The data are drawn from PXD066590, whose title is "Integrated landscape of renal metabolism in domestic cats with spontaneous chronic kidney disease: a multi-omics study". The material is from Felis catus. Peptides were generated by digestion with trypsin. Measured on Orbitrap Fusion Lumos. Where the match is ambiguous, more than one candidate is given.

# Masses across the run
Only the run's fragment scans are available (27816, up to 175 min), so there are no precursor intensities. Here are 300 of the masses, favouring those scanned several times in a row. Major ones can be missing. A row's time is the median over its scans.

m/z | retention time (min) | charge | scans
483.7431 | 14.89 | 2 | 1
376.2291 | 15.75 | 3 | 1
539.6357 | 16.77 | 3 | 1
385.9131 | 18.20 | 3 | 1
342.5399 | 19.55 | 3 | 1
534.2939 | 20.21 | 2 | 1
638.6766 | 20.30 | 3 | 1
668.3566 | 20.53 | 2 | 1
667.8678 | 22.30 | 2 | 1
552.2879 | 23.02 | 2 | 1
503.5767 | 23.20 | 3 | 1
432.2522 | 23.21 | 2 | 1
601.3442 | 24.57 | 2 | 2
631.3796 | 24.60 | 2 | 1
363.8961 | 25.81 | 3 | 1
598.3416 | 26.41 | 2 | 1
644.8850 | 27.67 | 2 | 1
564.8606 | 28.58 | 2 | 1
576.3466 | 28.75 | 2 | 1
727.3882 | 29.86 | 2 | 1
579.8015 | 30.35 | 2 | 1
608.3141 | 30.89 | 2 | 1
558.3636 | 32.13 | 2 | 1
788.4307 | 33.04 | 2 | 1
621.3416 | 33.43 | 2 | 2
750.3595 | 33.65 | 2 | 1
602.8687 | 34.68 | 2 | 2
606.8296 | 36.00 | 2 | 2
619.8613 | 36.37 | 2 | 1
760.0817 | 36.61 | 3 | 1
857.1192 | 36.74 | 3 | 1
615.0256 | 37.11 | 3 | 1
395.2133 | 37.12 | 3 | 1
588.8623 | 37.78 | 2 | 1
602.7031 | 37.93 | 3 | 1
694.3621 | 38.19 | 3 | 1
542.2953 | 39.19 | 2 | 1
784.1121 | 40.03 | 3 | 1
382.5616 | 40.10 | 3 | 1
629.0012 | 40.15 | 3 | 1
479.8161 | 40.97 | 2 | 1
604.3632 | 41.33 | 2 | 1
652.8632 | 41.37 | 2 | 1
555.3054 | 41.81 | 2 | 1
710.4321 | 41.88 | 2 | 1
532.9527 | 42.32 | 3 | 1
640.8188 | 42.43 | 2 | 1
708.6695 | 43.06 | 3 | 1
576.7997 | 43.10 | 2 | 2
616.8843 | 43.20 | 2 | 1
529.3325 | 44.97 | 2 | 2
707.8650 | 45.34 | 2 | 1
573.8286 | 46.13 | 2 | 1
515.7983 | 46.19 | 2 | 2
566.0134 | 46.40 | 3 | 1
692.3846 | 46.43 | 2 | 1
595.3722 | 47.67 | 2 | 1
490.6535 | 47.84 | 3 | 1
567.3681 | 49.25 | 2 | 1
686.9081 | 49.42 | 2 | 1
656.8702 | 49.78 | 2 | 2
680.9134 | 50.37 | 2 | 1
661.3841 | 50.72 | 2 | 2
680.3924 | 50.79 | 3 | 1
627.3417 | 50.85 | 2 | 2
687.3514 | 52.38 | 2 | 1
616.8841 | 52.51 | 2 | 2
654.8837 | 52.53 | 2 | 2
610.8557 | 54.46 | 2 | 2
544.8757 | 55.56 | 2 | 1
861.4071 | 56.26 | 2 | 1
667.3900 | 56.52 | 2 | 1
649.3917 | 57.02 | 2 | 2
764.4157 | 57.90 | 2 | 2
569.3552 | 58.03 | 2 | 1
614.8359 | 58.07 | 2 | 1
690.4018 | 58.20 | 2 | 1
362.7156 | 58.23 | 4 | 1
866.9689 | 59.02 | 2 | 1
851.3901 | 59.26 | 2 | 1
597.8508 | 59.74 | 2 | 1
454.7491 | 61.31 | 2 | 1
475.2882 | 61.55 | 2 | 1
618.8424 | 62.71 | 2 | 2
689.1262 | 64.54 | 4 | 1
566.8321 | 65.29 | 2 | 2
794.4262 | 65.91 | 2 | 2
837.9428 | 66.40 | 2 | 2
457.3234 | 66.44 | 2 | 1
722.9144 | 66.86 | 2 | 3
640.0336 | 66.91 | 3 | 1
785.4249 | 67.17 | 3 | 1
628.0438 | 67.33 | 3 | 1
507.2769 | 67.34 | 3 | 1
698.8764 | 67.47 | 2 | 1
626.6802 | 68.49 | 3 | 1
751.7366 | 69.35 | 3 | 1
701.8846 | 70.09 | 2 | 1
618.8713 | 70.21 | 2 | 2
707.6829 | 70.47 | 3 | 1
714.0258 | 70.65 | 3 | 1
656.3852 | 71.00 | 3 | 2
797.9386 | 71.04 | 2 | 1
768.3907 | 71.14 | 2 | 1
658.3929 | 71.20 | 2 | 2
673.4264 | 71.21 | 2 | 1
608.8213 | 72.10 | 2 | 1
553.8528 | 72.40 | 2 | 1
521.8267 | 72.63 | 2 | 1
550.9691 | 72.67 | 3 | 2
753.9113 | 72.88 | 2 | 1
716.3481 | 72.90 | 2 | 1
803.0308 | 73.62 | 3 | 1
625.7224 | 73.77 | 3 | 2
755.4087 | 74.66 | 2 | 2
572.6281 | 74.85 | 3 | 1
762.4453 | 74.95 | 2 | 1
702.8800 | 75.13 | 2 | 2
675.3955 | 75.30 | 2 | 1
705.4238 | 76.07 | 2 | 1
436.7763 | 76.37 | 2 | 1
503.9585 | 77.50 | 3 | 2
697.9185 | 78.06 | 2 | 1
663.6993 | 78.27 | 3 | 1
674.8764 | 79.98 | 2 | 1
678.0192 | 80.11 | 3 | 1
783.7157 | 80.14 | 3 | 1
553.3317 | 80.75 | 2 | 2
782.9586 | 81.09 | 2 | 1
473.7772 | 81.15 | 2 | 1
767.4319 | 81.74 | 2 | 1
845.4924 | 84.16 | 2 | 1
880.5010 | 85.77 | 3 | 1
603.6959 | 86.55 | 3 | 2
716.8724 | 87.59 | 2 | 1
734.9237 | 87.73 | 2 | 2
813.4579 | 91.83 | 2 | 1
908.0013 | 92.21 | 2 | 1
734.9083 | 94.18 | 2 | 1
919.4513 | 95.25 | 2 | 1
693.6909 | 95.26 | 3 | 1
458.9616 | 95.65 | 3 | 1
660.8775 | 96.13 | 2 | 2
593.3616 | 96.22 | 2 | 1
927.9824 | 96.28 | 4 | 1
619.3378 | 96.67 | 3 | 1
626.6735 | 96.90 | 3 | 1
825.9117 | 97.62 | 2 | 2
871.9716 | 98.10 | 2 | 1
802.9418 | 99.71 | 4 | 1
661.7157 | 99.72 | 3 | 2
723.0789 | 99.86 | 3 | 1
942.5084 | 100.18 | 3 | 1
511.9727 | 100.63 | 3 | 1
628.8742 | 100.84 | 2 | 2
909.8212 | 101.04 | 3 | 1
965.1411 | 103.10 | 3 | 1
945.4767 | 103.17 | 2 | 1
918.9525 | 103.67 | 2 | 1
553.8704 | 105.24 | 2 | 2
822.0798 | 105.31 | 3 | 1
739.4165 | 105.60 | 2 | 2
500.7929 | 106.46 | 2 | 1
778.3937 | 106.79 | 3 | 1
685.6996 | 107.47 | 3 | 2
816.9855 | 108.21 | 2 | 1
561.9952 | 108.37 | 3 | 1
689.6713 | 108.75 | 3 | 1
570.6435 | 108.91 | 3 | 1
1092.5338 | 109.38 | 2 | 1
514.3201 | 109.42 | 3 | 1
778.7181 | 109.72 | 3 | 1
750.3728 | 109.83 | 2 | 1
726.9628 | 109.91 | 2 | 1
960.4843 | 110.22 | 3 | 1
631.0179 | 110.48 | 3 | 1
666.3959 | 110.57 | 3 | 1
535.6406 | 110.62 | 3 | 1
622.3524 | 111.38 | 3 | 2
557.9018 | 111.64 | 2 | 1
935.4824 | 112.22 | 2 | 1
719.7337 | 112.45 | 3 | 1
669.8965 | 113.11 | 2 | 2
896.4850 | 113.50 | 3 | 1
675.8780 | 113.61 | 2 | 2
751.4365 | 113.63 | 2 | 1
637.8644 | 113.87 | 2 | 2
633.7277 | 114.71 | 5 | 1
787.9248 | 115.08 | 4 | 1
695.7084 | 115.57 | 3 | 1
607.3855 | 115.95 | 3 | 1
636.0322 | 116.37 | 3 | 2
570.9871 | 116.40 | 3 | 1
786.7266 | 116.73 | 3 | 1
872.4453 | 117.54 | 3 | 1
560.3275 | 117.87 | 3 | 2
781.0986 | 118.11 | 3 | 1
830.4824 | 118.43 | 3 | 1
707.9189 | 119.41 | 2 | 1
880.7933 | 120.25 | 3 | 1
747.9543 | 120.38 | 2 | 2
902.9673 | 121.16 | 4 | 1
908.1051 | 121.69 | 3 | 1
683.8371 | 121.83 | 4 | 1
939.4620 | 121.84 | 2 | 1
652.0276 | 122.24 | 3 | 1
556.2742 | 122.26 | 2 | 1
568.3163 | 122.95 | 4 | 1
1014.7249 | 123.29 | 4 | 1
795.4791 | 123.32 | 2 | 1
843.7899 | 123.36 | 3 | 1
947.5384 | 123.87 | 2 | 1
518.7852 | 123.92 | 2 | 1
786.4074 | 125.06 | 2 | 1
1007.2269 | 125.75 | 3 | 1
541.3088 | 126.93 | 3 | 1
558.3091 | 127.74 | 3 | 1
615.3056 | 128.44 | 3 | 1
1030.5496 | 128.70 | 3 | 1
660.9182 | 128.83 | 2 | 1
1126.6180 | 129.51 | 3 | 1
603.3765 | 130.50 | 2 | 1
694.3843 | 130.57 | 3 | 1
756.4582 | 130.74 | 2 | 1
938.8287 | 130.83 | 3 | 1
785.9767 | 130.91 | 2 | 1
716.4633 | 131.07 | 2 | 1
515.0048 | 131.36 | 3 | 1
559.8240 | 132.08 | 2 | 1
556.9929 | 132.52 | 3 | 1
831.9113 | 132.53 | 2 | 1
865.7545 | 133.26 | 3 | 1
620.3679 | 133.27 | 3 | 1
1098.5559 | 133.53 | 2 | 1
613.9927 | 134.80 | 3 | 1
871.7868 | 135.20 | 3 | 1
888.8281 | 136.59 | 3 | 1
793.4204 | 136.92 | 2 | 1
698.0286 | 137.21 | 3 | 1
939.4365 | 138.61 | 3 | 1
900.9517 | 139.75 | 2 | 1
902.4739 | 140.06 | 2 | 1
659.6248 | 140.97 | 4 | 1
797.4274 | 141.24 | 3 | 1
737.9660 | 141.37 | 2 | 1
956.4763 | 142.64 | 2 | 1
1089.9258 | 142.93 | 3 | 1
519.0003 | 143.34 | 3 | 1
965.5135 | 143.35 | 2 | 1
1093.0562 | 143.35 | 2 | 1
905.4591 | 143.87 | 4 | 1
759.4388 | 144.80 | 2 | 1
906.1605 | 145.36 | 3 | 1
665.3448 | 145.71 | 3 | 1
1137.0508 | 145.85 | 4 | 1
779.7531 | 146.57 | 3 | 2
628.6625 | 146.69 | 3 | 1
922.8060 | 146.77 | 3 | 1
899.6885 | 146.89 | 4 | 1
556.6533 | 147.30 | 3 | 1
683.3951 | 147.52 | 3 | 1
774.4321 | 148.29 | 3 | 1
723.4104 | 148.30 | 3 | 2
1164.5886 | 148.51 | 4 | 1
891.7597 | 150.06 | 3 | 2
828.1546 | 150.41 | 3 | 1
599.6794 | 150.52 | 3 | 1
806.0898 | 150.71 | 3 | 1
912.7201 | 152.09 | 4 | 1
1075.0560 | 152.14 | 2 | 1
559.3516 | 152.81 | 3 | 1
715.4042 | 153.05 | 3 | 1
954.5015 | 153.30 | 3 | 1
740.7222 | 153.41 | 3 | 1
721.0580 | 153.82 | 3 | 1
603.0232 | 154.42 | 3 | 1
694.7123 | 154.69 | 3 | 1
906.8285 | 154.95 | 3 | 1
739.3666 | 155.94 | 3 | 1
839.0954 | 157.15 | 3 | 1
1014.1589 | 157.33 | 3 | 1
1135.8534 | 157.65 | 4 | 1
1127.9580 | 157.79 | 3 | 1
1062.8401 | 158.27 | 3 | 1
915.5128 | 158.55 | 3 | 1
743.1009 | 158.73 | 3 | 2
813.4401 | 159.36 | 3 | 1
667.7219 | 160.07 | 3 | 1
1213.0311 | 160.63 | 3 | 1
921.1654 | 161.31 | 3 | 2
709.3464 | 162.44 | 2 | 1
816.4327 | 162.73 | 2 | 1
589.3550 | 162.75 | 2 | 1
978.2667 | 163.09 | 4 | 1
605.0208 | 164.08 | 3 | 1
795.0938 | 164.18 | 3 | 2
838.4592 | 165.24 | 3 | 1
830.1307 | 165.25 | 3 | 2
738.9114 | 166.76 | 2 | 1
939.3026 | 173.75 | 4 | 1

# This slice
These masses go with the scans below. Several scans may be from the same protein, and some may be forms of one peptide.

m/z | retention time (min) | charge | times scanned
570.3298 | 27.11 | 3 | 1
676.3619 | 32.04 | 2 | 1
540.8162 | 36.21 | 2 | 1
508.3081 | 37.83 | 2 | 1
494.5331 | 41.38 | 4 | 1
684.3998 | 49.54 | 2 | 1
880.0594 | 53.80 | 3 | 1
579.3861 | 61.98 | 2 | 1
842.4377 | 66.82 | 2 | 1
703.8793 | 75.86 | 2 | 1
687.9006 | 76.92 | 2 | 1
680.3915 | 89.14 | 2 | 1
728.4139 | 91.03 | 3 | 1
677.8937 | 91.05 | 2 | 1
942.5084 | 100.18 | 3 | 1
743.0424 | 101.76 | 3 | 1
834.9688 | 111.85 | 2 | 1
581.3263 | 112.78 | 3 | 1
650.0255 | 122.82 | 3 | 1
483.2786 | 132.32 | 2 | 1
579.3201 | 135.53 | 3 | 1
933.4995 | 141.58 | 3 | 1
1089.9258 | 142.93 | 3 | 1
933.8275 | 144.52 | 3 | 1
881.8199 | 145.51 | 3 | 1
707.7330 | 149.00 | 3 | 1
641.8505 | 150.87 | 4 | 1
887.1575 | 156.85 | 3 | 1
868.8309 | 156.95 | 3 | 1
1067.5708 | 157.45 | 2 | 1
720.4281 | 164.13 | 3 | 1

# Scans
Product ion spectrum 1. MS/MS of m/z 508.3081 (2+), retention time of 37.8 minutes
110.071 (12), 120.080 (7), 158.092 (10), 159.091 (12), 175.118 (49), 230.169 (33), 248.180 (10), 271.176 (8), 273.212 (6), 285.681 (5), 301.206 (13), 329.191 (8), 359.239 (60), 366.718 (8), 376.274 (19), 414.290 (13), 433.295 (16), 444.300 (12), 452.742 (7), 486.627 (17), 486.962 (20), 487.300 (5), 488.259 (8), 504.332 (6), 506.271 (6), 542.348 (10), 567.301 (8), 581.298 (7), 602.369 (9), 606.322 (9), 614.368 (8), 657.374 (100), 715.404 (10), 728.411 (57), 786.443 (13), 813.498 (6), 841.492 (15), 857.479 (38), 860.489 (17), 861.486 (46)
Candidate sequences:
- (+229.16)-ALQDAIR: 0.99
Protein: FAD dependent oxidoreductase domain-containing protein (PIPOX, A0ABI8ALK1)
What each peak is:
ion	m/z
y1-NH3	158.092
y1	175.118
cleaved tag	230.169
y2-NH3	271.176
a1	273.212
b1	301.206
y3	359.239
b2	414.290
b3	542.348
b4	657.374
y6	715.404
b5	728.411
a6	813.498
b6	841.492

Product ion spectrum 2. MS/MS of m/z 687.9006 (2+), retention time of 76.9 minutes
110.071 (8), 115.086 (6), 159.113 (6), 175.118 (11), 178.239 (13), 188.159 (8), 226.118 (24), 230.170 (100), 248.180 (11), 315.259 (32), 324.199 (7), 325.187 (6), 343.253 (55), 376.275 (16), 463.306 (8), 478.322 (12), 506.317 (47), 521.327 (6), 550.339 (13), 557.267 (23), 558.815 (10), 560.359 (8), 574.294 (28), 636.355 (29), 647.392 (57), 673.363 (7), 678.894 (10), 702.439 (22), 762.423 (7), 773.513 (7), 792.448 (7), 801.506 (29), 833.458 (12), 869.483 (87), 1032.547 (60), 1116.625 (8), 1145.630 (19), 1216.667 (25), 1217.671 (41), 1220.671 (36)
Candidate sequences:
- (+229.16)-LYPVVPTNSR: 0.99
Protein: Cytochrome P450 family 27 subfamily A member 1 (CYP27A1, A0ABI7YXW6)
What each peak is:
ion	m/z
y1	175.118
cleaved tag	230.170
a1	315.259
b1	343.253
a2	478.322
b2	506.317
y5-NH3	557.267
y5	574.294
y6	673.363
p-H2O++	678.894
b4	702.439
a5	773.513
b5	801.506
y8	869.483
y9	1032.547

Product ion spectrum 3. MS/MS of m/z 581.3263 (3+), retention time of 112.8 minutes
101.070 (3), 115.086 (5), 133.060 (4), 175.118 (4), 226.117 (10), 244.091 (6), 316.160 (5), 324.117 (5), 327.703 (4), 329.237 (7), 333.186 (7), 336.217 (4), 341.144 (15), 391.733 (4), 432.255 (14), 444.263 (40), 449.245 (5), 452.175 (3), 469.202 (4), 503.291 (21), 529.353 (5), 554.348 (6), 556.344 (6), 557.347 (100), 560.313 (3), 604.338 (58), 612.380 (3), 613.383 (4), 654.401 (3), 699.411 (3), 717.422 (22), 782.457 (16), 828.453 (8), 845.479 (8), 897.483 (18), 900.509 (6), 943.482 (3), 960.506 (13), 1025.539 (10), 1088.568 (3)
Candidate sequences:
- (+229.16)-VDLPQDQLTAVTGR: 0.99
Protein: Malate dehydrogenase, mitochondrial (MDH2, K0J107)
What each peak is:
ion	m/z
immonium Q	101.070
y1	175.118
int. PQ	226.117
int. QD	244.091
y3-NH3	316.160
b1	329.237
y3	333.186
int. PQD	341.144
y4	432.255
b2	444.263
int. PQDQ	469.202
y5	503.291
a3	529.353
b3	557.347
y6	604.338
b4	654.401
y7-H2O	699.411
y7	717.422
b5	782.457
y8-NH3	828.453
y8	845.479
b6	897.483
y9-NH3	943.482
y9	960.506
b7	1025.539
y10	1088.568

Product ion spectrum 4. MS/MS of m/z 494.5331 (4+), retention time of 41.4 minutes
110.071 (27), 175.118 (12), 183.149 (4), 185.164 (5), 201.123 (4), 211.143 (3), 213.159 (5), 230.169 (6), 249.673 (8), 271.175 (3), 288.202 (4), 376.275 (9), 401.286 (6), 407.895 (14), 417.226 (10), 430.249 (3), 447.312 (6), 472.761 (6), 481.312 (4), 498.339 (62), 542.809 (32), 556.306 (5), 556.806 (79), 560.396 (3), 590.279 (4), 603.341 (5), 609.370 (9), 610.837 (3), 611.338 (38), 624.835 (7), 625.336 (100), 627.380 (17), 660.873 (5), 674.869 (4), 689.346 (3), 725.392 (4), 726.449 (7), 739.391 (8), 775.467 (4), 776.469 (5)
Candidate sequences:
- (+229.16)-EAC(+57.02)VVRPAHVEPLLR: 0.99
Protein: Nicotinate phosphoribosyltransferase (NAPRT, A0ABI7VUL0)
What each peak is:
ion	m/z
immonium H	110.071
y1	175.118
int. PL-CO	183.149
int. PL	211.143
cleaved tag	230.169
y4++	249.673
y2-NH3	271.175
y2	288.202
y3	401.286
b9+++	417.226
b2	430.249
b6++	472.761
y4-NH3	481.312
y4	498.339
b8++	556.806
b3	590.279
y5-H2O	609.370
b9++	625.336
y5	627.380
b10++	674.869
b4	689.346
y6	726.449
b11++	739.391

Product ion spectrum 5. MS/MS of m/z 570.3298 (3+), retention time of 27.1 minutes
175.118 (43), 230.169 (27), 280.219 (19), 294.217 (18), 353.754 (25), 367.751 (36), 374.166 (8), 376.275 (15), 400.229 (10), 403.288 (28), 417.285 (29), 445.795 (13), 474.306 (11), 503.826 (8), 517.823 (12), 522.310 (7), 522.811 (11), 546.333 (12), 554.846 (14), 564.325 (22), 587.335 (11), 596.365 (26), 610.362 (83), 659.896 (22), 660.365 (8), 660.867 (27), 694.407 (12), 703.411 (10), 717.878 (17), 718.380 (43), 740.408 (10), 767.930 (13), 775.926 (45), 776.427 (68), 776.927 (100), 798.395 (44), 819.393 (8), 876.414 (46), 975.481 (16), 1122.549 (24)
Candidate sequences:
- (+229.16)-K(+229.16)FVGGSGQVSER: 0.99
Protein: Amine oxidase (MAOB, A0ABI7VS46)
What each peak is:
ion	m/z
y1	175.118
cleaved tag	230.169
b1++	294.217
b2++	367.751
y3-NH3	374.166
b3++	417.285
b4++	445.795
b5++	474.306
b6++	517.823
b7++	546.333
p-H2O+++	564.325
b8++	610.362
b9++	659.896
b10-H2O++	694.407
b10++	703.411
b11++	767.930
y8	819.393
y9	876.414
y10	975.481
y11	1122.549

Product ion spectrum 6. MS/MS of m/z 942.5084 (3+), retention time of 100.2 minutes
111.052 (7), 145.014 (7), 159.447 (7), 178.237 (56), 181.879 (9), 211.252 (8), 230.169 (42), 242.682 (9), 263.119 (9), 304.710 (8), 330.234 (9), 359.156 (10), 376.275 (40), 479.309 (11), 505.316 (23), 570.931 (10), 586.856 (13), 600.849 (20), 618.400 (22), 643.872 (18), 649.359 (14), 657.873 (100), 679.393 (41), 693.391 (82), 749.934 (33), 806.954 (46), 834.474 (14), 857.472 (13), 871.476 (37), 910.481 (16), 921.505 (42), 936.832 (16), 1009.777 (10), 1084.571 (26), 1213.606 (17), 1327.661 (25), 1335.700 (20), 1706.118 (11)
Candidate sequences:
- (+229.16)-QIK(+229.16)ENENAINEYSSELEK(+229.16): 0.98
Protein: Fibrinogen beta chain (FGB, A0ABI7Z0Z5)
What each peak is:
ion	m/z
cleaved tag	230.169
a1	330.234
y1	376.275
b4++	479.309
y2	505.316
b6++	600.849
y3	618.400
b7-NH3++	649.359
b7++	657.873
b8++	693.391
b9++	749.934
b10++	806.954
y5	834.474
b11++	871.476
y6	921.505
p-NH3+++	936.832
y7	1084.571
y8	1213.606
y9	1327.661

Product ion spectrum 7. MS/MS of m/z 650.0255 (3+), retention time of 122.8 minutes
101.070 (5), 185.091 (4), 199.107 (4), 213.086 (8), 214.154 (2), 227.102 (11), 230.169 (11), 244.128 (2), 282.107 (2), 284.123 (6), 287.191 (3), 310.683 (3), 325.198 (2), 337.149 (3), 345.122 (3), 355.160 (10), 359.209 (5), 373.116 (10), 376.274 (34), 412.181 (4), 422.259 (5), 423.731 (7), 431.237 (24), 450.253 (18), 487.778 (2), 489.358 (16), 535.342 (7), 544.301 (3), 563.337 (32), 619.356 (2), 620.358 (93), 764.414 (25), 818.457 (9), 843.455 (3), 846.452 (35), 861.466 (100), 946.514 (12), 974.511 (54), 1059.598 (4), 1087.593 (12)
Candidate sequences:
- (+229.16)-GYLGPEQLPDC(+57.02)LK(+229.16): 0.99
Protein: Malate dehydrogenase, mitochondrial (MDH2, K0J107)
What each peak is:
ion	m/z
immonium Q	101.070
int. PD-CO	185.091
int. PE-CO	199.107
int. PD	213.086
int. PE	227.102
cleaved tag	230.169
int. GPE	284.123
b1	287.191
y3++	325.198
int. PEQ-H2O	337.149
int. PEQ	355.160
int. PDC(+57.02)	373.116
y1	376.274
int. GPEQ	412.181
a2	422.259
y5++	431.237
b2	450.253
y6++	487.778
y2	489.358
a3	535.342
b3	563.337
b4	620.358
y4	764.414
a6	818.457
y5-H2O	843.455
b6	846.452
y5	861.466
a7	946.514
b7	974.511
a8	1059.598
b8	1087.593

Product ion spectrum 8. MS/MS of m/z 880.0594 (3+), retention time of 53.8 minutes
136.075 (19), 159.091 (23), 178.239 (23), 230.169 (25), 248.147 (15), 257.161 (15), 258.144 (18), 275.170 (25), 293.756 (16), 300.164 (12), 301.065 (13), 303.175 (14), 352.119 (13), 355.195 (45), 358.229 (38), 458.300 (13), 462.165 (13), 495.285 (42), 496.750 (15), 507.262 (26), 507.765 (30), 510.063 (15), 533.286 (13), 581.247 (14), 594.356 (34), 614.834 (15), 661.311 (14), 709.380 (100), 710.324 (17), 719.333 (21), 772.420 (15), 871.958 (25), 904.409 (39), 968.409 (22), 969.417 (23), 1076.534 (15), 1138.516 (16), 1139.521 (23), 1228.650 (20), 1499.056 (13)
Candidate sequences:
- (+229.16)-QHVDPEGTGGNDAYC(+57.02)NLMM(+15.99)QR: 0.50
- (+229.16)-QHVDPEGTGGNDAYC(+57.02)NLM(+15.99)MQR: 0.40
Too few site-determining ions to place the modification firmly.
Protein: Ribonuclease 4 (RNASE4, A0ABI7XWQ2)
What each peak is for the first candidate:
ion	m/z
immonium Y	136.075
cleaved tag	230.169
b2++	248.147
y2	303.175
b4++	355.195
b1	358.229
b2	495.285
b7++	496.750
y4	581.247
b3	594.356
b11++	661.311
b4	709.380
b12-NH3++	710.324
y7-CH4SO	904.409
y7	968.409
y7 13C	969.417
y9-CH4SO	1138.516

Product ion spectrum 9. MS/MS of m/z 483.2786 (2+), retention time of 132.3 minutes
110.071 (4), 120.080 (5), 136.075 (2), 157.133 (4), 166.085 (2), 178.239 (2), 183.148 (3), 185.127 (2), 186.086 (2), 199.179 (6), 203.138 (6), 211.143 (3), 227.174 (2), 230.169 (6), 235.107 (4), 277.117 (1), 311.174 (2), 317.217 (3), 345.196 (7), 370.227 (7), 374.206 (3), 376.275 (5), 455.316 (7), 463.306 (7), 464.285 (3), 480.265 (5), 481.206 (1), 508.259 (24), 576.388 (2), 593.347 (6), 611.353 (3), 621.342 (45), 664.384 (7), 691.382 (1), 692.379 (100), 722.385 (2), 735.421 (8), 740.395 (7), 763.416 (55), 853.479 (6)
Candidate sequences:
- (+229.16)-DYLAAIA: 0.50
- (+229.16)-DYLAALA: 0.50
Mass alone cannot separate the I and L versions.
Protein: Proteasome subunit alpha type (PSMA2, A0ABI7XCI5)
What each peak is for the first candidate:
ion	m/z
immonium Y	136.075
y2-H2O	185.127
y2	203.138
cleaved tag	230.169
b1	345.196
a2	480.265
b2	508.259
a3	593.347
b3	621.342
a4	664.384
b4	692.379
a5	735.421
b5	763.416

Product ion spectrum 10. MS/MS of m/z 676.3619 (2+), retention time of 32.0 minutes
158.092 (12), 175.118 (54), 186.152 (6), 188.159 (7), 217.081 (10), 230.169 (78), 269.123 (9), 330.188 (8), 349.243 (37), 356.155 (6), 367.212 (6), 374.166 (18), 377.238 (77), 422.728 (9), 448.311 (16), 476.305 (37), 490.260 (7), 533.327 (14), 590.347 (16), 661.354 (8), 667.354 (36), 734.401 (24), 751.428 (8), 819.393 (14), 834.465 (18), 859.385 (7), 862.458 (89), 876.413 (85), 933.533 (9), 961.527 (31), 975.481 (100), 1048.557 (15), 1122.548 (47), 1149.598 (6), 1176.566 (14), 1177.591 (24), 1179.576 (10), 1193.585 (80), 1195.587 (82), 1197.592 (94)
Relative to scan 5, this peptide measures about 357.26 Da lighter. The peaks in common include that scan's y1, y8, y9 and y10.
Candidate sequences:
- (+229.16)-FVGGSGQVSER: 0.99
Protein: Amine oxidase (MAOB, A0ABI7VS46)
What each peak is:
ion	m/z
y1-NH3	158.092
y1	175.118
int. SE	217.081
cleaved tag	230.169
a1	349.243
y3-NH3	374.166
b1	377.238
a2	448.311
b2	476.305
y4	490.260
b3	533.327
b4	590.347
p-H2O++	667.354
b6	734.401
y8	819.393
a7	834.465
y9-NH3	859.385
b7	862.458
y9	876.413
a8	933.533
b8	961.527
y10	975.481
b9	1048.557
a10	1149.598
b10	1177.591

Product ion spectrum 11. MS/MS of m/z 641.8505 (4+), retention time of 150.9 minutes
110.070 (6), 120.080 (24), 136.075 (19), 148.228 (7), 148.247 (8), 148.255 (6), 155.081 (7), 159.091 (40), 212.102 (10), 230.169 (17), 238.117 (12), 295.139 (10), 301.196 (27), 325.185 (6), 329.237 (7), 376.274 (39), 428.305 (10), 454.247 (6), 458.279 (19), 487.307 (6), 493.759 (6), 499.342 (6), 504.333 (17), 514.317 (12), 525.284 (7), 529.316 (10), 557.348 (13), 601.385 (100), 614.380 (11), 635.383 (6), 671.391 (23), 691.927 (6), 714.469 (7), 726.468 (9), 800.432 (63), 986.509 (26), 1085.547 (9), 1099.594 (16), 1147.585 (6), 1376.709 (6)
Candidate sequences:
- (+229.16)-VVAGDEWLFEGPGTYIPQK(+229.16): 0.99
Protein: Major vault protein (MVP, A0ABI7ZBV4)
What each peak is:
ion	m/z
immonium F	120.080
immonium Y	136.075
int. GP	155.081
immonium W	159.091
int. GPG	212.102
cleaved tag	230.169
y3++	301.196
b1	329.237
y1	376.274
b2	428.305
y2-NH3	487.307
b3	499.342
y2	504.333
y3	601.385
b5	671.391
y4	714.469
b6	800.432
b7	986.509
b8	1099.594

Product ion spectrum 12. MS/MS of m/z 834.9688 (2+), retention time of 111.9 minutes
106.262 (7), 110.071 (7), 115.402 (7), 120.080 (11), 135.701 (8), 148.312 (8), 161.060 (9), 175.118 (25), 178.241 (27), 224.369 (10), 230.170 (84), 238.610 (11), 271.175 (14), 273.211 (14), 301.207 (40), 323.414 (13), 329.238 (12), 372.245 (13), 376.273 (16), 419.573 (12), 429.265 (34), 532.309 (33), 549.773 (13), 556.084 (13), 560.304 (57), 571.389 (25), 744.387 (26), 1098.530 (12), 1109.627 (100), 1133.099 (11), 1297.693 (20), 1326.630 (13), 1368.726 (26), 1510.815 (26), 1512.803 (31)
Candidate sequences:
- (+229.16)-AAGMPSPQEGLLLR: 0.99
Protein: Major vault protein (MVP, A0ABI7ZBV4)
What each peak is:
ion	m/z
y1	175.118
cleaved tag	230.170
y2-NH3	271.175
a1	273.211
b1	301.207
b2	372.245
b3	429.265
a4	532.309
b4	560.304
y5	571.389
b6	744.387
y10	1109.627
y12	1297.693
y13	1368.726

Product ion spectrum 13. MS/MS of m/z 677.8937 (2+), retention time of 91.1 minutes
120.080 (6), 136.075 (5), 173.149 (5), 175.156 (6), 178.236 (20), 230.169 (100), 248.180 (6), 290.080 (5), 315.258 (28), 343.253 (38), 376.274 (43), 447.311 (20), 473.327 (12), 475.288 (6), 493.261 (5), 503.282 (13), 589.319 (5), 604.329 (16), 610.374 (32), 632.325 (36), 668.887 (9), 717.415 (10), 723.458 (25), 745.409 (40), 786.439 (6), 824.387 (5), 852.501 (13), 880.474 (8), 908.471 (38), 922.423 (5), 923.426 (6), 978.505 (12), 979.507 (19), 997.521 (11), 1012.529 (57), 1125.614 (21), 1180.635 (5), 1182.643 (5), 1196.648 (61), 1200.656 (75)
Candidate sequences:
- (+229.16)-IC(+57.02)ELYAK(+229.16): 0.50
- (+229.16)-LC(+57.02)ELYAK(+229.16): 0.50
Mass alone cannot separate the I and L versions.
Protein: Amine oxidase (MAOB, A0ABI7VS46)
What each peak is for the first candidate:
ion	m/z
immonium Y	136.075
cleaved tag	230.169
int. C(+57.02)E	290.080
a1	315.258
b1	343.253
y1	376.274
y2	447.311
a2	475.288
b2	503.282
a3	604.329
y3	610.374
b3	632.325
p-H2O++	668.887
a4	717.415
y4	723.458
b4	745.409
y5	852.501
a5	880.474
b5	908.471
b6	979.507
y6	1012.529

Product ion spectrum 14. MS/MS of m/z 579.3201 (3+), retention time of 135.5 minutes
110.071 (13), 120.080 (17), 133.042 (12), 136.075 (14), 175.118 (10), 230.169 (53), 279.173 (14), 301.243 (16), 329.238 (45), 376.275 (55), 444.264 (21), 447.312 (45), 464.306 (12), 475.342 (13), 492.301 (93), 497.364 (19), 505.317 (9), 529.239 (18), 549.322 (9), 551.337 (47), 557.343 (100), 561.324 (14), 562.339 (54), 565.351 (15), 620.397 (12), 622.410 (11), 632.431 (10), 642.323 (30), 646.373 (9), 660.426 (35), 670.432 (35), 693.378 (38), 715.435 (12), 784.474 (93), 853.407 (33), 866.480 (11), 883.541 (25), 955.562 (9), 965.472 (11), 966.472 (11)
Candidate sequences:
- (+229.16)-VDLLNVC(+57.02)MDAK(+229.16): 0.99
Protein: Folate receptor-like domain-containing protein (FOLR1, A0ABI8A8H4)
What each peak is:
ion	m/z
immonium C(cam)	133.042
cleaved tag	230.169
a1	301.243
b1	329.238
y1	376.275
b2	444.264
y2	447.312
b3	557.343
y3	562.339
b4	670.432
y4	693.378
b5	784.474
y5	853.407
b6	883.541

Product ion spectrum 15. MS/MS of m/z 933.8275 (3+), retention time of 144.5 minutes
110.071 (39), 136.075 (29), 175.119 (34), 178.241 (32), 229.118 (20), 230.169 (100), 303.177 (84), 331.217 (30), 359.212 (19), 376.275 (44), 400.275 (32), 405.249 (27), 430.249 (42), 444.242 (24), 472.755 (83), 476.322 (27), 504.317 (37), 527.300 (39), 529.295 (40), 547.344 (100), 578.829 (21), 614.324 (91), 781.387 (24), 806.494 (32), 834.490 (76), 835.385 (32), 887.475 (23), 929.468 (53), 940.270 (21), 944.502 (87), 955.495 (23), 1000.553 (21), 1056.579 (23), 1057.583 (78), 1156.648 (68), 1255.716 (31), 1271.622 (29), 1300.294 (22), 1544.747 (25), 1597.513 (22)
Candidate sequences:
- (+229.16)-AVFPQN(+0.98)GLVVSSVDVQSVEPVDQR: 0.98
Protein: Major vault protein (MVP, A0ABI7ZBV4)
What each peak is:
ion	m/z
y1	175.119
int. VE	229.118
cleaved tag	230.169
y2	303.177
b2	400.275
b3	547.344
y5	614.324
b6	887.475
y8	929.468
b7	944.502
b8	1057.583
b9	1156.648
b10	1255.716
y11	1271.622
y14	1544.747

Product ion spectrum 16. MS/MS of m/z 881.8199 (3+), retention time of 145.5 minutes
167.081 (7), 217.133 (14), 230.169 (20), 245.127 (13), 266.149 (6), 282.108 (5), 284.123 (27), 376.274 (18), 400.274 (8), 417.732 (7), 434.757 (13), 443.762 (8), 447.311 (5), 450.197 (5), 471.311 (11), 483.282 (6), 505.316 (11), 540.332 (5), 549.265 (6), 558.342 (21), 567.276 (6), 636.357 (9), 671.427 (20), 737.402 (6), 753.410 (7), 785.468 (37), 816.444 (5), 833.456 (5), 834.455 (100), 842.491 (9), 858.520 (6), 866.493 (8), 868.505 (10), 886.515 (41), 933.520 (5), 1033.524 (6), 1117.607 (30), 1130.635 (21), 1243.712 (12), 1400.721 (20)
Candidate sequences:
- (+229.16)-AVASLNTPFIPADPSVPTMEK(+229.16): 0.99
Protein: AB hydrolase-1 domain-containing protein (EPHX2, A0ABI7ZL20)
What each peak is:
ion	m/z
int. PF-CO	217.133
cleaved tag	230.169
int. PF	245.127
int. PAD	284.123
y1	376.274
b2	400.274
y5++	417.732
b3	471.311
y2	505.316
b4-H2O	540.332
b4	558.342
int. PADPSV	567.276
y3	636.357
b5	671.427
y4	737.402
b6	785.468
y5-H2O	816.444
y5	834.455
a7	858.520
b7-H2O	868.505
b7	886.515
y6	933.520
y8	1117.607
b9	1130.635
b10	1243.712
y11	1400.721

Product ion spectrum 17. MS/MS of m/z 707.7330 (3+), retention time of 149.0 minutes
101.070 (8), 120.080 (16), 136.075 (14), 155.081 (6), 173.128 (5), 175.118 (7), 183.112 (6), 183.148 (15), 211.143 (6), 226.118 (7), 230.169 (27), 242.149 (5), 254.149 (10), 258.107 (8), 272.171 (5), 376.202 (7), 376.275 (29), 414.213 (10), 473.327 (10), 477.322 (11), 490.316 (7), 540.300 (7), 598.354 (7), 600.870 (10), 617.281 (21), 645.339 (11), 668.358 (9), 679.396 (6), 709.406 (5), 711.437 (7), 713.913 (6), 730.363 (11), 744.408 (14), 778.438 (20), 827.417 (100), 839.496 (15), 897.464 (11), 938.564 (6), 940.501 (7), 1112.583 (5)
Candidate sequences:
- VTGVQLLQVATALPIAC(+57.02)NPR: 0.99
Protein: AB hydrolase-1 domain-containing protein (EPHX2, A0ABI7ZL20)
What each peak is:
ion	m/z
immonium Q	101.070
a2	173.128
y1	175.118
b2-H2O	183.112
int. LP-CO	183.148
int. LP	211.143
int. QL	242.149
y2	272.171
y7++	414.213
b6	598.354
y5	617.281
b7	711.437
y6	730.363
y7	827.417
b8	839.496
b9	938.564
y8	940.501
y10	1112.583

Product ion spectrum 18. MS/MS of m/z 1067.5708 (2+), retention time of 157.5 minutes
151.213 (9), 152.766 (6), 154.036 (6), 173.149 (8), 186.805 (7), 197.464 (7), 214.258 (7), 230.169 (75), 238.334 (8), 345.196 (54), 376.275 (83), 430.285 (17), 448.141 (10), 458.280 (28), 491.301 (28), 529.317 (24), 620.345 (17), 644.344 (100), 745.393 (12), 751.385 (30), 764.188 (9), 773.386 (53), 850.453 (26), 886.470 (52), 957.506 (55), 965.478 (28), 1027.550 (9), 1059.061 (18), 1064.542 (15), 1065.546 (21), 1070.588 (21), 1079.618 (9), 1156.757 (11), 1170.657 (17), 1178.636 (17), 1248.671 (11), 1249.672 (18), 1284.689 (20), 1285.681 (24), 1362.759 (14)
Candidate sequences:
- (+229.16)-DLADELALVDVMEDK(+229.16): 0.99
Protein: L-lactate dehydrogenase (LDHA, A0ABI7YCM0)
What each peak is:
ion	m/z
cleaved tag	230.169
b1	345.196
y1	376.275
a2	430.285
b2	458.280
y2	491.301
b3	529.317
y3	620.345
b4	644.344
a5	745.393
y4	751.385
b5	773.386
y5	850.453
b6	886.470
b7	957.506
y6	965.478
p-NH3++	1059.061
y7	1064.542
b8	1070.588
y9	1248.671
b10	1284.689

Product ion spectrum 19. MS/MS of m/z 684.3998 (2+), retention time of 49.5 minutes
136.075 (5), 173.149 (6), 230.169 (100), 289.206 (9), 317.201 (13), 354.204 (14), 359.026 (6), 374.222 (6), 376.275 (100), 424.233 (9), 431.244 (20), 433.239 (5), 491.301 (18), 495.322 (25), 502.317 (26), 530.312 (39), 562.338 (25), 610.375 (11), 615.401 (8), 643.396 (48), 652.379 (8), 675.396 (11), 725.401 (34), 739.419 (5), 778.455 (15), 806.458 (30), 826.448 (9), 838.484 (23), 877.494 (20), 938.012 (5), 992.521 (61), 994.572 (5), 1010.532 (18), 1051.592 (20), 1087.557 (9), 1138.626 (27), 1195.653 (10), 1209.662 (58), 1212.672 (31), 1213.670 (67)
Candidate sequences:
- (+229.16)-SGGVLYADK(+229.16): 0.99
Protein: FAD dependent oxidoreductase domain-containing protein (PIPOX, A0ABI8ALK1)
What each peak is:
ion	m/z
immonium Y	136.075
cleaved tag	230.169
a1	289.206
b1	317.201
b2	374.222
y1	376.275
b3	431.244
y2	491.301
a4	502.317
b4	530.312
y3	562.338
a5	615.401
b5	643.396
p-H2O++	675.396
y4	725.401
b6	806.458
y5	838.484
b7	877.494
b8	992.521
y7	994.572
y8	1051.592

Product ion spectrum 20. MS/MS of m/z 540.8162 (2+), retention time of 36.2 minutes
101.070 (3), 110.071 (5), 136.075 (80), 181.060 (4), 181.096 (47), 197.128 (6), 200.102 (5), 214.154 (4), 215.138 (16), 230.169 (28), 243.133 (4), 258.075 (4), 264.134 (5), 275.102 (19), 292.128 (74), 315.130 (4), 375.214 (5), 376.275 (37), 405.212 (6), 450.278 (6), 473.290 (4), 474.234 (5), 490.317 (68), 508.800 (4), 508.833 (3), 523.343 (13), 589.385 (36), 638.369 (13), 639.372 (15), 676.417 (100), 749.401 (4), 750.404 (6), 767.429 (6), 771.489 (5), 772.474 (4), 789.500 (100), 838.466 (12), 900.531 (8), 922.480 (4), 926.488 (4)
Candidate sequences:
- YQLSVNK(+229.16): 0.99
Protein: Fibrinogen beta chain (FGB, A0ABI7Z0Z5)
What each peak is:
ion	m/z
immonium Q	101.070
immonium Y	136.075
cleaved tag	230.169
a2	264.134
b2-NH3	275.102
b2	292.128
y1	376.275
b3	405.212
y6-H2O++	450.278
y2-NH3	473.290
b4-H2O	474.234
y2	490.317
y3	589.385
y4	676.417
y5-H2O	771.489
y5-NH3	772.474
y5	789.500
y6-NH3	900.531

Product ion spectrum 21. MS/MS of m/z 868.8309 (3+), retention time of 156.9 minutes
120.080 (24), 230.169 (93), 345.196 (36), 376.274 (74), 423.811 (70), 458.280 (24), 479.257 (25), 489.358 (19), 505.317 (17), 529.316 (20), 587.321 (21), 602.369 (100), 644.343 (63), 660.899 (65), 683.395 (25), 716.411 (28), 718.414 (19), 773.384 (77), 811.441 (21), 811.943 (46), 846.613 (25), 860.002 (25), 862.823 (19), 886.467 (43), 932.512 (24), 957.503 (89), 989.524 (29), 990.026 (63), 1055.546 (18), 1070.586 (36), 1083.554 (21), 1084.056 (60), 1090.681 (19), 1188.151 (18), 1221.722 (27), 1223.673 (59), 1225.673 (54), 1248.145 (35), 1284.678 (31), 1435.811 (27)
Compared with scan 18, the neutral mass is about 470.34 Da heavier. Recurring here: that scan's b3, b4, b5, b6, b7, b8, b10 and y1. Shifted by that mass: that scan's y3 to 1090.681 (y5 here), y4 to 1221.722 (y6 here), y6 to 1435.811 (y8 here).
Candidate sequences:
- (+229.16)-DLADELALVDVMEDK(+229.16)LK(+229.16): 0.99
Protein: L-lactate dehydrogenase (LDHA, A0ABI7YCM0)
What each peak is:
ion	m/z
cleaved tag	230.169
b1	345.196
y1	376.274
y3++	423.811
b2	458.280
y2	489.358
b3	529.316
b4	644.343
y7++	660.899
y8++	718.414
b5	773.384
y3	846.613
y11++	860.002
p-H2O+++	862.823
b6	886.467
b7	957.503
b8	1070.586
y5	1090.681
y6	1221.722
b10	1284.678
y8	1435.811

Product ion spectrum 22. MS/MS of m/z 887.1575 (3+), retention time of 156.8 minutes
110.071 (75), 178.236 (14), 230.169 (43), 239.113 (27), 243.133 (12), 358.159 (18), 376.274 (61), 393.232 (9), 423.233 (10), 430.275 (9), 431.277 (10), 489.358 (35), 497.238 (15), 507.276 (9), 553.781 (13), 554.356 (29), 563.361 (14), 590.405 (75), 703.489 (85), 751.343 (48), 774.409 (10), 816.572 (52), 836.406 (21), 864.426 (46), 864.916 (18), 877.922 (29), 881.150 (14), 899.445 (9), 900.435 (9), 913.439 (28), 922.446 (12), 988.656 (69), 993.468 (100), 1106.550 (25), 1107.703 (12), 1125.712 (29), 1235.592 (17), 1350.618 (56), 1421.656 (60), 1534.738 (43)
Candidate sequences:
- (+229.16)-YNEDLELEDAIHTAILTLK(+229.16): 0.99
Protein: Proteasome subunit alpha type (PSMA2, A0ABI7XCI5)
What each peak is:
ion	m/z
immonium H	110.071
cleaved tag	230.169
int. HT	239.113
int. LE	243.133
int. EDL	358.159
y1	376.274
b1	393.232
int. AIHT	423.233
y2	489.358
b2	507.276
y8-H2O++	554.356
y8++	563.361
y3	590.405
y4	703.489
b4	751.343
y5	816.572
b12++	836.406
b5	864.426
b13-H2O++	877.922
p-H2O+++	881.150
b14-H2O++	913.439
b14++	922.446
y7	988.656
b6	993.468
b7	1106.550
y8-H2O	1107.703
y8	1125.712
b8	1235.592
b9	1350.618
b10	1421.656
b11	1534.738

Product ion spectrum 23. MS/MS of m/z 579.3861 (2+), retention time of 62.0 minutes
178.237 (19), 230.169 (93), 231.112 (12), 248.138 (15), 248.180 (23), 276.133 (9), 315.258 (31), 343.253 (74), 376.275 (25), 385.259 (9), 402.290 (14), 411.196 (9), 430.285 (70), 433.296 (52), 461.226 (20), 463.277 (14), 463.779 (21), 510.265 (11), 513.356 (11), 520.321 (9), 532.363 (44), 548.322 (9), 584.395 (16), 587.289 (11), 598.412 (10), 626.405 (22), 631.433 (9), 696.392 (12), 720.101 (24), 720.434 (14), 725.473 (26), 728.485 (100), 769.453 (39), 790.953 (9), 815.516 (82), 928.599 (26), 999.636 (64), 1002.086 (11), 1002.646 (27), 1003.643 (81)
Candidate sequences:
- (+229.16)-LSPVVGK(+229.16): 0.99
Protein: FAD dependent oxidoreductase domain-containing protein (PIPOX, A0ABI8ALK1)
What each peak is:
ion	m/z
cleaved tag	230.169
a1	315.258
b1	343.253
y1	376.275
a2	402.290
b2	430.285
y2	433.296
y3	532.363
a4	598.412
b4	626.405
y4	631.433
b5	725.473
y5	728.485
y6	815.516

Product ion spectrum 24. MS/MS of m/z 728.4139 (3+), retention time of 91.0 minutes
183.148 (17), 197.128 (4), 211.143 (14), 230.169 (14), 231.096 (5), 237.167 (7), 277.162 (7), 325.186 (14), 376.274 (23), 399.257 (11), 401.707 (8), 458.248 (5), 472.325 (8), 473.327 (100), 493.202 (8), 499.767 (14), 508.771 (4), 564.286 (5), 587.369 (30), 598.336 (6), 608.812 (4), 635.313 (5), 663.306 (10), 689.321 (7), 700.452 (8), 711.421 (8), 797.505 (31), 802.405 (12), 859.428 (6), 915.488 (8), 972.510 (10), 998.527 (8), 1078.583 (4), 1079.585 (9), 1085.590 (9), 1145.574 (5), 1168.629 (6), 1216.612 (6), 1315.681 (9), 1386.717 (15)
Candidate sequences: not identified

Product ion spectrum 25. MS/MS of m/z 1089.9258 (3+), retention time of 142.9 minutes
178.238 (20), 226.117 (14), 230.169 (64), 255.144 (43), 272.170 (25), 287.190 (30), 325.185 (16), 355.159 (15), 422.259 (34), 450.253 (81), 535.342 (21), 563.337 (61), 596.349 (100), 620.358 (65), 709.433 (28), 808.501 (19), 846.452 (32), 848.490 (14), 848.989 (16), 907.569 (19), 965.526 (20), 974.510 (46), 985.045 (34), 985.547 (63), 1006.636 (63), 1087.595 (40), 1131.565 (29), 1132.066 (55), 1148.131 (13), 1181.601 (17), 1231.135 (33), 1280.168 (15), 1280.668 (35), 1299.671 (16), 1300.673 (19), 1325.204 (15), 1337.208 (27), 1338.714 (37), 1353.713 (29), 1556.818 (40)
Against scan 7, the neutral mass is about 1319.70 Da heavier. Recurring here: scan 7's b1, b2, b3, b4, b6, b7 and b8. Moved by the same mass, divided by the ion's charge: scan 7's y3++ to 985.045 (y16++ here).
Candidate sequences:
- (+229.16)-GYLGPEQLPDC(+57.02)LK(+229.16)GC(+57.02)DVVVIPAGVPR: 0.99
Protein: Malate dehydrogenase, mitochondrial (MDH2, K0J107)
What each peak is:
ion	m/z
int. PAG	226.117
cleaved tag	230.169
y2-NH3	255.144
y2	272.170
b1	287.190
int. PAGV	325.185
int. PEQ	355.159
a2	422.259
b2	450.253
a3	535.342
b3	563.337
y6	596.349
b4	620.358
y7	709.433
y8	808.501
b6	846.452
y14++	848.490
y14++ 13C	848.989
y9	907.569
b13++	965.526
b7	974.510
y16++	985.045
y16++ 13C	985.547
y10	1006.636
b8	1087.595
b16++	1131.565
b16++ 13C	1132.066
b19++	1280.168
b19++ 13C	1280.668
b10	1299.671
b10 13C	1300.673
y13	1338.714

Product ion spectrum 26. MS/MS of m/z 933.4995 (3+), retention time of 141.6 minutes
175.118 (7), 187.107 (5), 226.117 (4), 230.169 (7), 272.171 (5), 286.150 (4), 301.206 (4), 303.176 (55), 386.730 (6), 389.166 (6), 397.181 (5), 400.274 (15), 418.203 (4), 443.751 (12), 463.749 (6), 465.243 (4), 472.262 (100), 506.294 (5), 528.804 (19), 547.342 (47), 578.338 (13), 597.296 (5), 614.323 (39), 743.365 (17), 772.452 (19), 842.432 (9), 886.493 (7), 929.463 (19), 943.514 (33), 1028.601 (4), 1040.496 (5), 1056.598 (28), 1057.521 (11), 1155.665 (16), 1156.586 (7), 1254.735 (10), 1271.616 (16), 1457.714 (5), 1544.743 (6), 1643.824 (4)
Against scan 15, this peptide measures about 0.98 Da lighter. The peaks in common include scan 15's b2, b3, y1, y2, y5, y8, y11 and y14. Moved by the same mass: scan 15's b6 to 886.493, b7 to 943.514, b8 to 1056.598, b9 to 1155.665, b10 to 1254.735.
Candidate sequences:
- (+229.16)-AVFPQNGLVVSSVDVQSVEPVDQR: 0.99
Protein: Major vault protein (MVP, A0ABI7ZBV4)
What each peak is:
ion	m/z
y1	175.118
int. VS	187.107
int. PQ	226.117
cleaved tag	230.169
y2-NH3	286.150
b1	301.206
y2	303.176
int. SSVD	389.166
int. PQNG	397.181
b2	400.274
y3	418.203
b3	547.342
y5-NH3	597.296
y5	614.323
y6	743.365
b5	772.452
y7	842.432
b6	886.493
y8	929.463
b7	943.514
a8	1028.601
y9-NH3	1040.496
b8	1056.598
y9	1057.521
b9	1155.665
y10	1156.586
b10	1254.735
y11	1271.616
y13	1457.714
y14	1544.743
y15	1643.824

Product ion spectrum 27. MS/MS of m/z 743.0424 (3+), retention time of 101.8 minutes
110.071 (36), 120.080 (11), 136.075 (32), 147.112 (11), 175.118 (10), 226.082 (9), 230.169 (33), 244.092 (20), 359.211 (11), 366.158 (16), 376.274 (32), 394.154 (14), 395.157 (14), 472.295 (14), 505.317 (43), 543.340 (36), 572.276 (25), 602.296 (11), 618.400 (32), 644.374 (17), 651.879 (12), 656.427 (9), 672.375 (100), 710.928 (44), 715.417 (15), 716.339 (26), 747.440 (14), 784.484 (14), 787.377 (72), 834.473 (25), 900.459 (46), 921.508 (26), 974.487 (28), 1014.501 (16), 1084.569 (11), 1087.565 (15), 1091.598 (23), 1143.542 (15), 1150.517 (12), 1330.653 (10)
Relative to scan 6, the neutral mass is about 598.40 Da lighter. The peaks in common include scan 6's y1, y2, y3, y5, y6 and y7.
Candidate sequences:
- (+229.16)-ENENAINEYSSELEK(+229.16): 0.99
Protein: Fibrinogen beta chain (FGB, A0ABI7Z0Z5)
What each peak is:
ion	m/z
immonium Y	136.075
int. NE-H2O	226.082
cleaved tag	230.169
int. NE	244.092
b1	359.211
y1	376.274
y2	505.317
b3	602.296
y3	618.400
b4	716.339
y4	747.440
b5	787.377
y5	834.473
b6	900.459
y6	921.508
b7	1014.501
y7	1084.569
b8	1143.542

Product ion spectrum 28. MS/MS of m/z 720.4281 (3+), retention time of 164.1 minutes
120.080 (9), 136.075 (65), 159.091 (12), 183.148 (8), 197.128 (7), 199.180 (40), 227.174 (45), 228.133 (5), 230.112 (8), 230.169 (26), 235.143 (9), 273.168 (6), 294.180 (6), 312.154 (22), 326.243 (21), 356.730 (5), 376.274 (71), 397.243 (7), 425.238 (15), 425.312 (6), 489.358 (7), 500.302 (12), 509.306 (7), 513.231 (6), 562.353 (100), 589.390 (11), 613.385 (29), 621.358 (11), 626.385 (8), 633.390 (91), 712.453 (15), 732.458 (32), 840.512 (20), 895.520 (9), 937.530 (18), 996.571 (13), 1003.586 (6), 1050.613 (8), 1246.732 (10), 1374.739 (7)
Candidate sequences:
- LLVVSNPVDILTYVAWK(+229.16): 0.98
Protein: L-lactate dehydrogenase (LDHA, A0ABI7YCM0)
What each peak is:
ion	m/z
immonium Y	136.075
immonium W	159.091
int. PV	197.128
a2	199.180
b2	227.174
cleaved tag	230.169
y2-NH3++	273.168
int. PVD	312.154
b3	326.243
y1	376.274
int. PVDI	425.238
b4	425.312
y2	562.353
b6	626.385
y3	633.390
y4	732.458
y5	895.520
b9	937.530
y6	996.571
b10	1050.613
b12-H2O	1246.732

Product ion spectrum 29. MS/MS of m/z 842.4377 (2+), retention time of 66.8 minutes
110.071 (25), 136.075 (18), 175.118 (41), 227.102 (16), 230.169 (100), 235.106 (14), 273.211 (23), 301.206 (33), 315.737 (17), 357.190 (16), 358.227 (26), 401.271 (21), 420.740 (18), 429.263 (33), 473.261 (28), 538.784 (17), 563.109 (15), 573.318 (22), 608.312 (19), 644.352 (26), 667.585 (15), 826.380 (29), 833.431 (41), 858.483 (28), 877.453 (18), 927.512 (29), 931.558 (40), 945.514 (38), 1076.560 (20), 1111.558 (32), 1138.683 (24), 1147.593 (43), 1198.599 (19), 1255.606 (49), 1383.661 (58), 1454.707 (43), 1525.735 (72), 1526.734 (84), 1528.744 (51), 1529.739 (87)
Candidate sequences:
- (+229.16)-AGAGSATLSMAYAGAR: 0.99
Protein: Malate dehydrogenase, mitochondrial (MDH2, K0J107)
What each peak is:
ion	m/z
immonium Y	136.075
y1	175.118
cleaved tag	230.169
int. AY	235.106
a1	273.211
b1	301.206
y4-NH3	357.190
b2	358.227
a3	401.271
b3	429.263
b5	573.318
y6	608.312
b6	644.352
y8	826.380
p-H2O++	833.431
b8	858.483
b9-H2O	927.512
b9	945.514
b10	1076.560
y11	1111.558
b11	1147.593
y13	1255.606
y15	1383.661

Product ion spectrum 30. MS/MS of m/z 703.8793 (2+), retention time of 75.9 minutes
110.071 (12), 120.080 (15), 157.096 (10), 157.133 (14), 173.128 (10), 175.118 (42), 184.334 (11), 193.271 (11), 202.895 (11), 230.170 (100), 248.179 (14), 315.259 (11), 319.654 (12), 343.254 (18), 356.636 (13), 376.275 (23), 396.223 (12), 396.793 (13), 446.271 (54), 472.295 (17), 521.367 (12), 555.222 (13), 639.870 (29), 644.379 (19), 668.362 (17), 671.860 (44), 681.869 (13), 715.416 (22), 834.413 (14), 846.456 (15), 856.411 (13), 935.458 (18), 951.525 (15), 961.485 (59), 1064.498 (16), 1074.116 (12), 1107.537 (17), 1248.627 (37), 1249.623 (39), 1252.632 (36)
Candidate sequences:
- (+229.16)-IETAAMDGTLR: 0.99
Protein: EGF-like domain-containing protein (LRP1, A0ABI7YCZ1)
What each peak is:
ion	m/z
y1	175.118
cleaved tag	230.170
a1	315.259
b1	343.254
y4	446.271
b2	472.295
b4	644.379
b5	715.416
y8	834.413
b6	846.456
y9	935.458
b7	961.485
y10	1064.498

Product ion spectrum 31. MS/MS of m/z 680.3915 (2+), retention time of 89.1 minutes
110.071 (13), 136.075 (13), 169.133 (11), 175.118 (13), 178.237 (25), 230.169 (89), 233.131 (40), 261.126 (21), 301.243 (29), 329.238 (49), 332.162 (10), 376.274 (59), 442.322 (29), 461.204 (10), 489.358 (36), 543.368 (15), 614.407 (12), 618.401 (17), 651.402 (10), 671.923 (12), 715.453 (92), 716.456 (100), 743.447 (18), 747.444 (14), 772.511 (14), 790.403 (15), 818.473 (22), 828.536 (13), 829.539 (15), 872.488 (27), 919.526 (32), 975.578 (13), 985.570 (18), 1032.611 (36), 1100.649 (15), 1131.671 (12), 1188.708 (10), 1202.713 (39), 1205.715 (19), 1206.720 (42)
Candidate sequences:
- M(+15.99)IAEALPELK(+229.16): 0.99
Protein: Malate dehydrogenase, mitochondrial (MDH2, K0J107)
What each peak is:
ion	m/z
cleaved tag	230.169
a2	233.131
b2	261.126
b3	332.162
y1	376.274
b4	461.204
y2	489.358
y3	618.401
y4	715.453
y5	828.536

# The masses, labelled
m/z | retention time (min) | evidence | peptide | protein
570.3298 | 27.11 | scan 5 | (+229.16)-K(+229.16)FVGGSGQVSER | MAOB
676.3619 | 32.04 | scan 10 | (+229.16)-FVGGSGQVSER | MAOB
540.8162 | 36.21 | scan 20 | YQLSVNK(+229.16) | FGB
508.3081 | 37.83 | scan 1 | (+229.16)-ALQDAIR | PIPOX
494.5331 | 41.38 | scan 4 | (+229.16)-EAC(+57.02)VVRPAHVEPLLR | NAPRT
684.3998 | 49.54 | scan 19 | (+229.16)-SGGVLYADK(+229.16) | PIPOX
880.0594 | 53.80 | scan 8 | (+229.16)-QHVDPEGTGGNDAYC(+57.02)NLMM(+15.99)QR (site uncertain) | RNASE4
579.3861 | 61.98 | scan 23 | (+229.16)-LSPVVGK(+229.16) | PIPOX
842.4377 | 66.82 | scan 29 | (+229.16)-AGAGSATLSMAYAGAR | MDH2
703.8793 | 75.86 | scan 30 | (+229.16)-IETAAMDGTLR | LRP1
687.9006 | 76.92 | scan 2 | (+229.16)-LYPVVPTNSR | CYP27A1
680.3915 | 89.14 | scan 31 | M(+15.99)IAEALPELK(+229.16) | MDH2
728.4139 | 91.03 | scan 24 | unassigned | -
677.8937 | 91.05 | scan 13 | (+229.16)-IC(+57.02)ELYAK(+229.16) (I or L uncertain) | MAOB
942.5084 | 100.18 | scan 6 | (+229.16)-QIK(+229.16)ENENAINEYSSELEK(+229.16) | FGB
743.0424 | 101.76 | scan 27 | (+229.16)-ENENAINEYSSELEK(+229.16) | FGB
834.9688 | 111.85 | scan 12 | (+229.16)-AAGMPSPQEGLLLR | MVP
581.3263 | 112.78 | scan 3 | (+229.16)-VDLPQDQLTAVTGR | MDH2
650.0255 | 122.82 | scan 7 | (+229.16)-GYLGPEQLPDC(+57.02)LK(+229.16) | MDH2
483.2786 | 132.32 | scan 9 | (+229.16)-DYLAAIA (I or L uncertain) | PSMA2
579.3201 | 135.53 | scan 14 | (+229.16)-VDLLNVC(+57.02)MDAK(+229.16) | FOLR1
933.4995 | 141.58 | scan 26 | (+229.16)-AVFPQNGLVVSSVDVQSVEPVDQR | MVP
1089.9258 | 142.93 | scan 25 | (+229.16)-GYLGPEQLPDC(+57.02)LK(+229.16)GC(+57.02)DVVVIPAGVPR | MDH2
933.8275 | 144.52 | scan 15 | (+229.16)-AVFPQN(+0.98)GLVVSSVDVQSVEPVDQR | MVP
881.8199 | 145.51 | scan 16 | (+229.16)-AVASLNTPFIPADPSVPTMEK(+229.16) | EPHX2
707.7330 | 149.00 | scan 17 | VTGVQLLQVATALPIAC(+57.02)NPR | EPHX2
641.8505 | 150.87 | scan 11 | (+229.16)-VVAGDEWLFEGPGTYIPQK(+229.16) | MVP
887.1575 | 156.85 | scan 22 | (+229.16)-YNEDLELEDAIHTAILTLK(+229.16) | PSMA2
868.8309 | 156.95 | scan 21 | (+229.16)-DLADELALVDVMEDK(+229.16)LK(+229.16) | LDHA
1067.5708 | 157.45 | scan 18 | (+229.16)-DLADELALVDVMEDK(+229.16) | LDHA
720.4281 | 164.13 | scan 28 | LLVVSNPVDILTYVAWK(+229.16) | LDHA

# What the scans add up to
- Scans 1, 19 and 23: 3 peptides of FAD dependent oxidoreductase domain-containing protein (PIPOX, A0ABI8ALK1). These scans cover residues 145-153, 157-163 and 355-361 of its 392 residues.
- Scans 3, 7, 25, 29 and 31: 5 peptides of Malate dehydrogenase, mitochondrial (MDH2, K0J107). These scans cover residues 79-104, 216-229, 242-257 and 315-324 of its 338 residues.
- Scans 5, 10 and 13: 3 peptides of Amine oxidase (MAOB, A0ABI7VS46). These scans cover residues 211-222 and 366-372 of its 522 residues.
- Scans 6, 20 and 27: 3 peptides of Fibrinogen beta chain (FGB, A0ABI7Z0Z5). These scans cover residues 201-218 and 408-414 of its 531 residues.
- Scans 9 and 22: 2 peptides of Proteasome subunit alpha type (PSMA2, A0ABI7XCI5). These scans cover residues 178-196 and 228-234 of its 234 residues.
- Scans 11, 12, 15 and 26: 3 peptides of Major vault protein (MVP, A0ABI7ZBV4). These scans cover residues 137-155, 626-649 and 862-875 of its 890 residues.
- Scans 16 and 17: 2 peptides of AB hydrolase-1 domain-containing protein (EPHX2, A0ABI7ZL20). These scans cover residues 215-234 and 353-373 of its 554 residues.
- Scans 18, 21 and 28: 3 peptides of L-lactate dehydrogenase (LDHA, A0ABI7YCM0). These scans cover residues 72-88 and 162-178 of its 361 residues.